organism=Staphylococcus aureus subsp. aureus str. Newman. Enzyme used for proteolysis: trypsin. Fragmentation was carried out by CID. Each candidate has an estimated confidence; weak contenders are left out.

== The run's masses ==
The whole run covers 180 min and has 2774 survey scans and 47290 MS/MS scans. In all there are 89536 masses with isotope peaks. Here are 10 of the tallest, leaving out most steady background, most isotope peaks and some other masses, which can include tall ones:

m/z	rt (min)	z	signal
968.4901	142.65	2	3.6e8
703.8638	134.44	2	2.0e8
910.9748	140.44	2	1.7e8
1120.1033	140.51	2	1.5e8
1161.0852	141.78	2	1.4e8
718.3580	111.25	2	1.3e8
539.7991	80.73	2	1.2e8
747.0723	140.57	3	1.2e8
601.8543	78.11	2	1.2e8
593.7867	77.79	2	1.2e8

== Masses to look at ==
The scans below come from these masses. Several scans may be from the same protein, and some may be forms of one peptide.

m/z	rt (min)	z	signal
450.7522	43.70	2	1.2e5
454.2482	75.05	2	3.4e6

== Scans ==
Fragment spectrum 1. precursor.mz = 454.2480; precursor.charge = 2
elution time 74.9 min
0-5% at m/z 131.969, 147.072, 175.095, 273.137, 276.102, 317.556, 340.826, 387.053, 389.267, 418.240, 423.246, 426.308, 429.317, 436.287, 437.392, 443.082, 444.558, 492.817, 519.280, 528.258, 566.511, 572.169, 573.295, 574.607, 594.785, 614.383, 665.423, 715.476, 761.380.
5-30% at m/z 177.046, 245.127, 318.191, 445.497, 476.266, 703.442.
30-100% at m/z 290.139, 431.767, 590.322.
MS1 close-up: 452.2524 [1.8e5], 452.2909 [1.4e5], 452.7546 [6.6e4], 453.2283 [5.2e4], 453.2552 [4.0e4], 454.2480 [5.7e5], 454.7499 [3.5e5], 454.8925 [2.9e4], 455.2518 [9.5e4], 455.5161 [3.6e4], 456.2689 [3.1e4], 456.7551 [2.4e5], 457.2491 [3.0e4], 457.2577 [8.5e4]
Possible identities: {"(+57.02)-FINSLEK": 0.50}
From: Acyl carrier protein (acpP, A6QGD2), if the peptide is right
Peak annotations: b2 (318.191), y4 (476.266), y5-NH3 (573.295), y5 (590.322), b6 (761.380)

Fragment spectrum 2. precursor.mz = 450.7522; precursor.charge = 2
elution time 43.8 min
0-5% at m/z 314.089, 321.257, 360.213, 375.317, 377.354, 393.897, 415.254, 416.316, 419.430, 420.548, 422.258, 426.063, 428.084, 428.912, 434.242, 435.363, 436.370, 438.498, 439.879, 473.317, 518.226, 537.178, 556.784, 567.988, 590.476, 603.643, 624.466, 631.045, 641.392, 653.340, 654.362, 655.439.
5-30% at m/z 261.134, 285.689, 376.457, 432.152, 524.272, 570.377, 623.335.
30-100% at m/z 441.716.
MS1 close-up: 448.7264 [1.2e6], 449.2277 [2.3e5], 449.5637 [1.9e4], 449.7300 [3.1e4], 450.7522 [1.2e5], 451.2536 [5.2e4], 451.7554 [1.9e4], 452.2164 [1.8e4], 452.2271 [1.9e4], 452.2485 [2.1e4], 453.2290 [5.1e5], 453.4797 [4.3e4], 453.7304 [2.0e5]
Possible identities: {"QMAPIVGGK": 0.85}
From: Alanine--tRNA ligase (alaS, A6QHF9)
Peak annotations: y6++ (285.689), y4 (360.213), y5 (473.317), b5-NH3 (524.272), y6 (570.377), b6-NH3 (623.335), y7 (641.392)

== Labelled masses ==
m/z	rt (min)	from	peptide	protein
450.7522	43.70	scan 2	QMAPIVGGK	alaS
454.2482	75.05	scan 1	(+57.02)-FINSLEK (uncertain)	acpP, if the peptide is right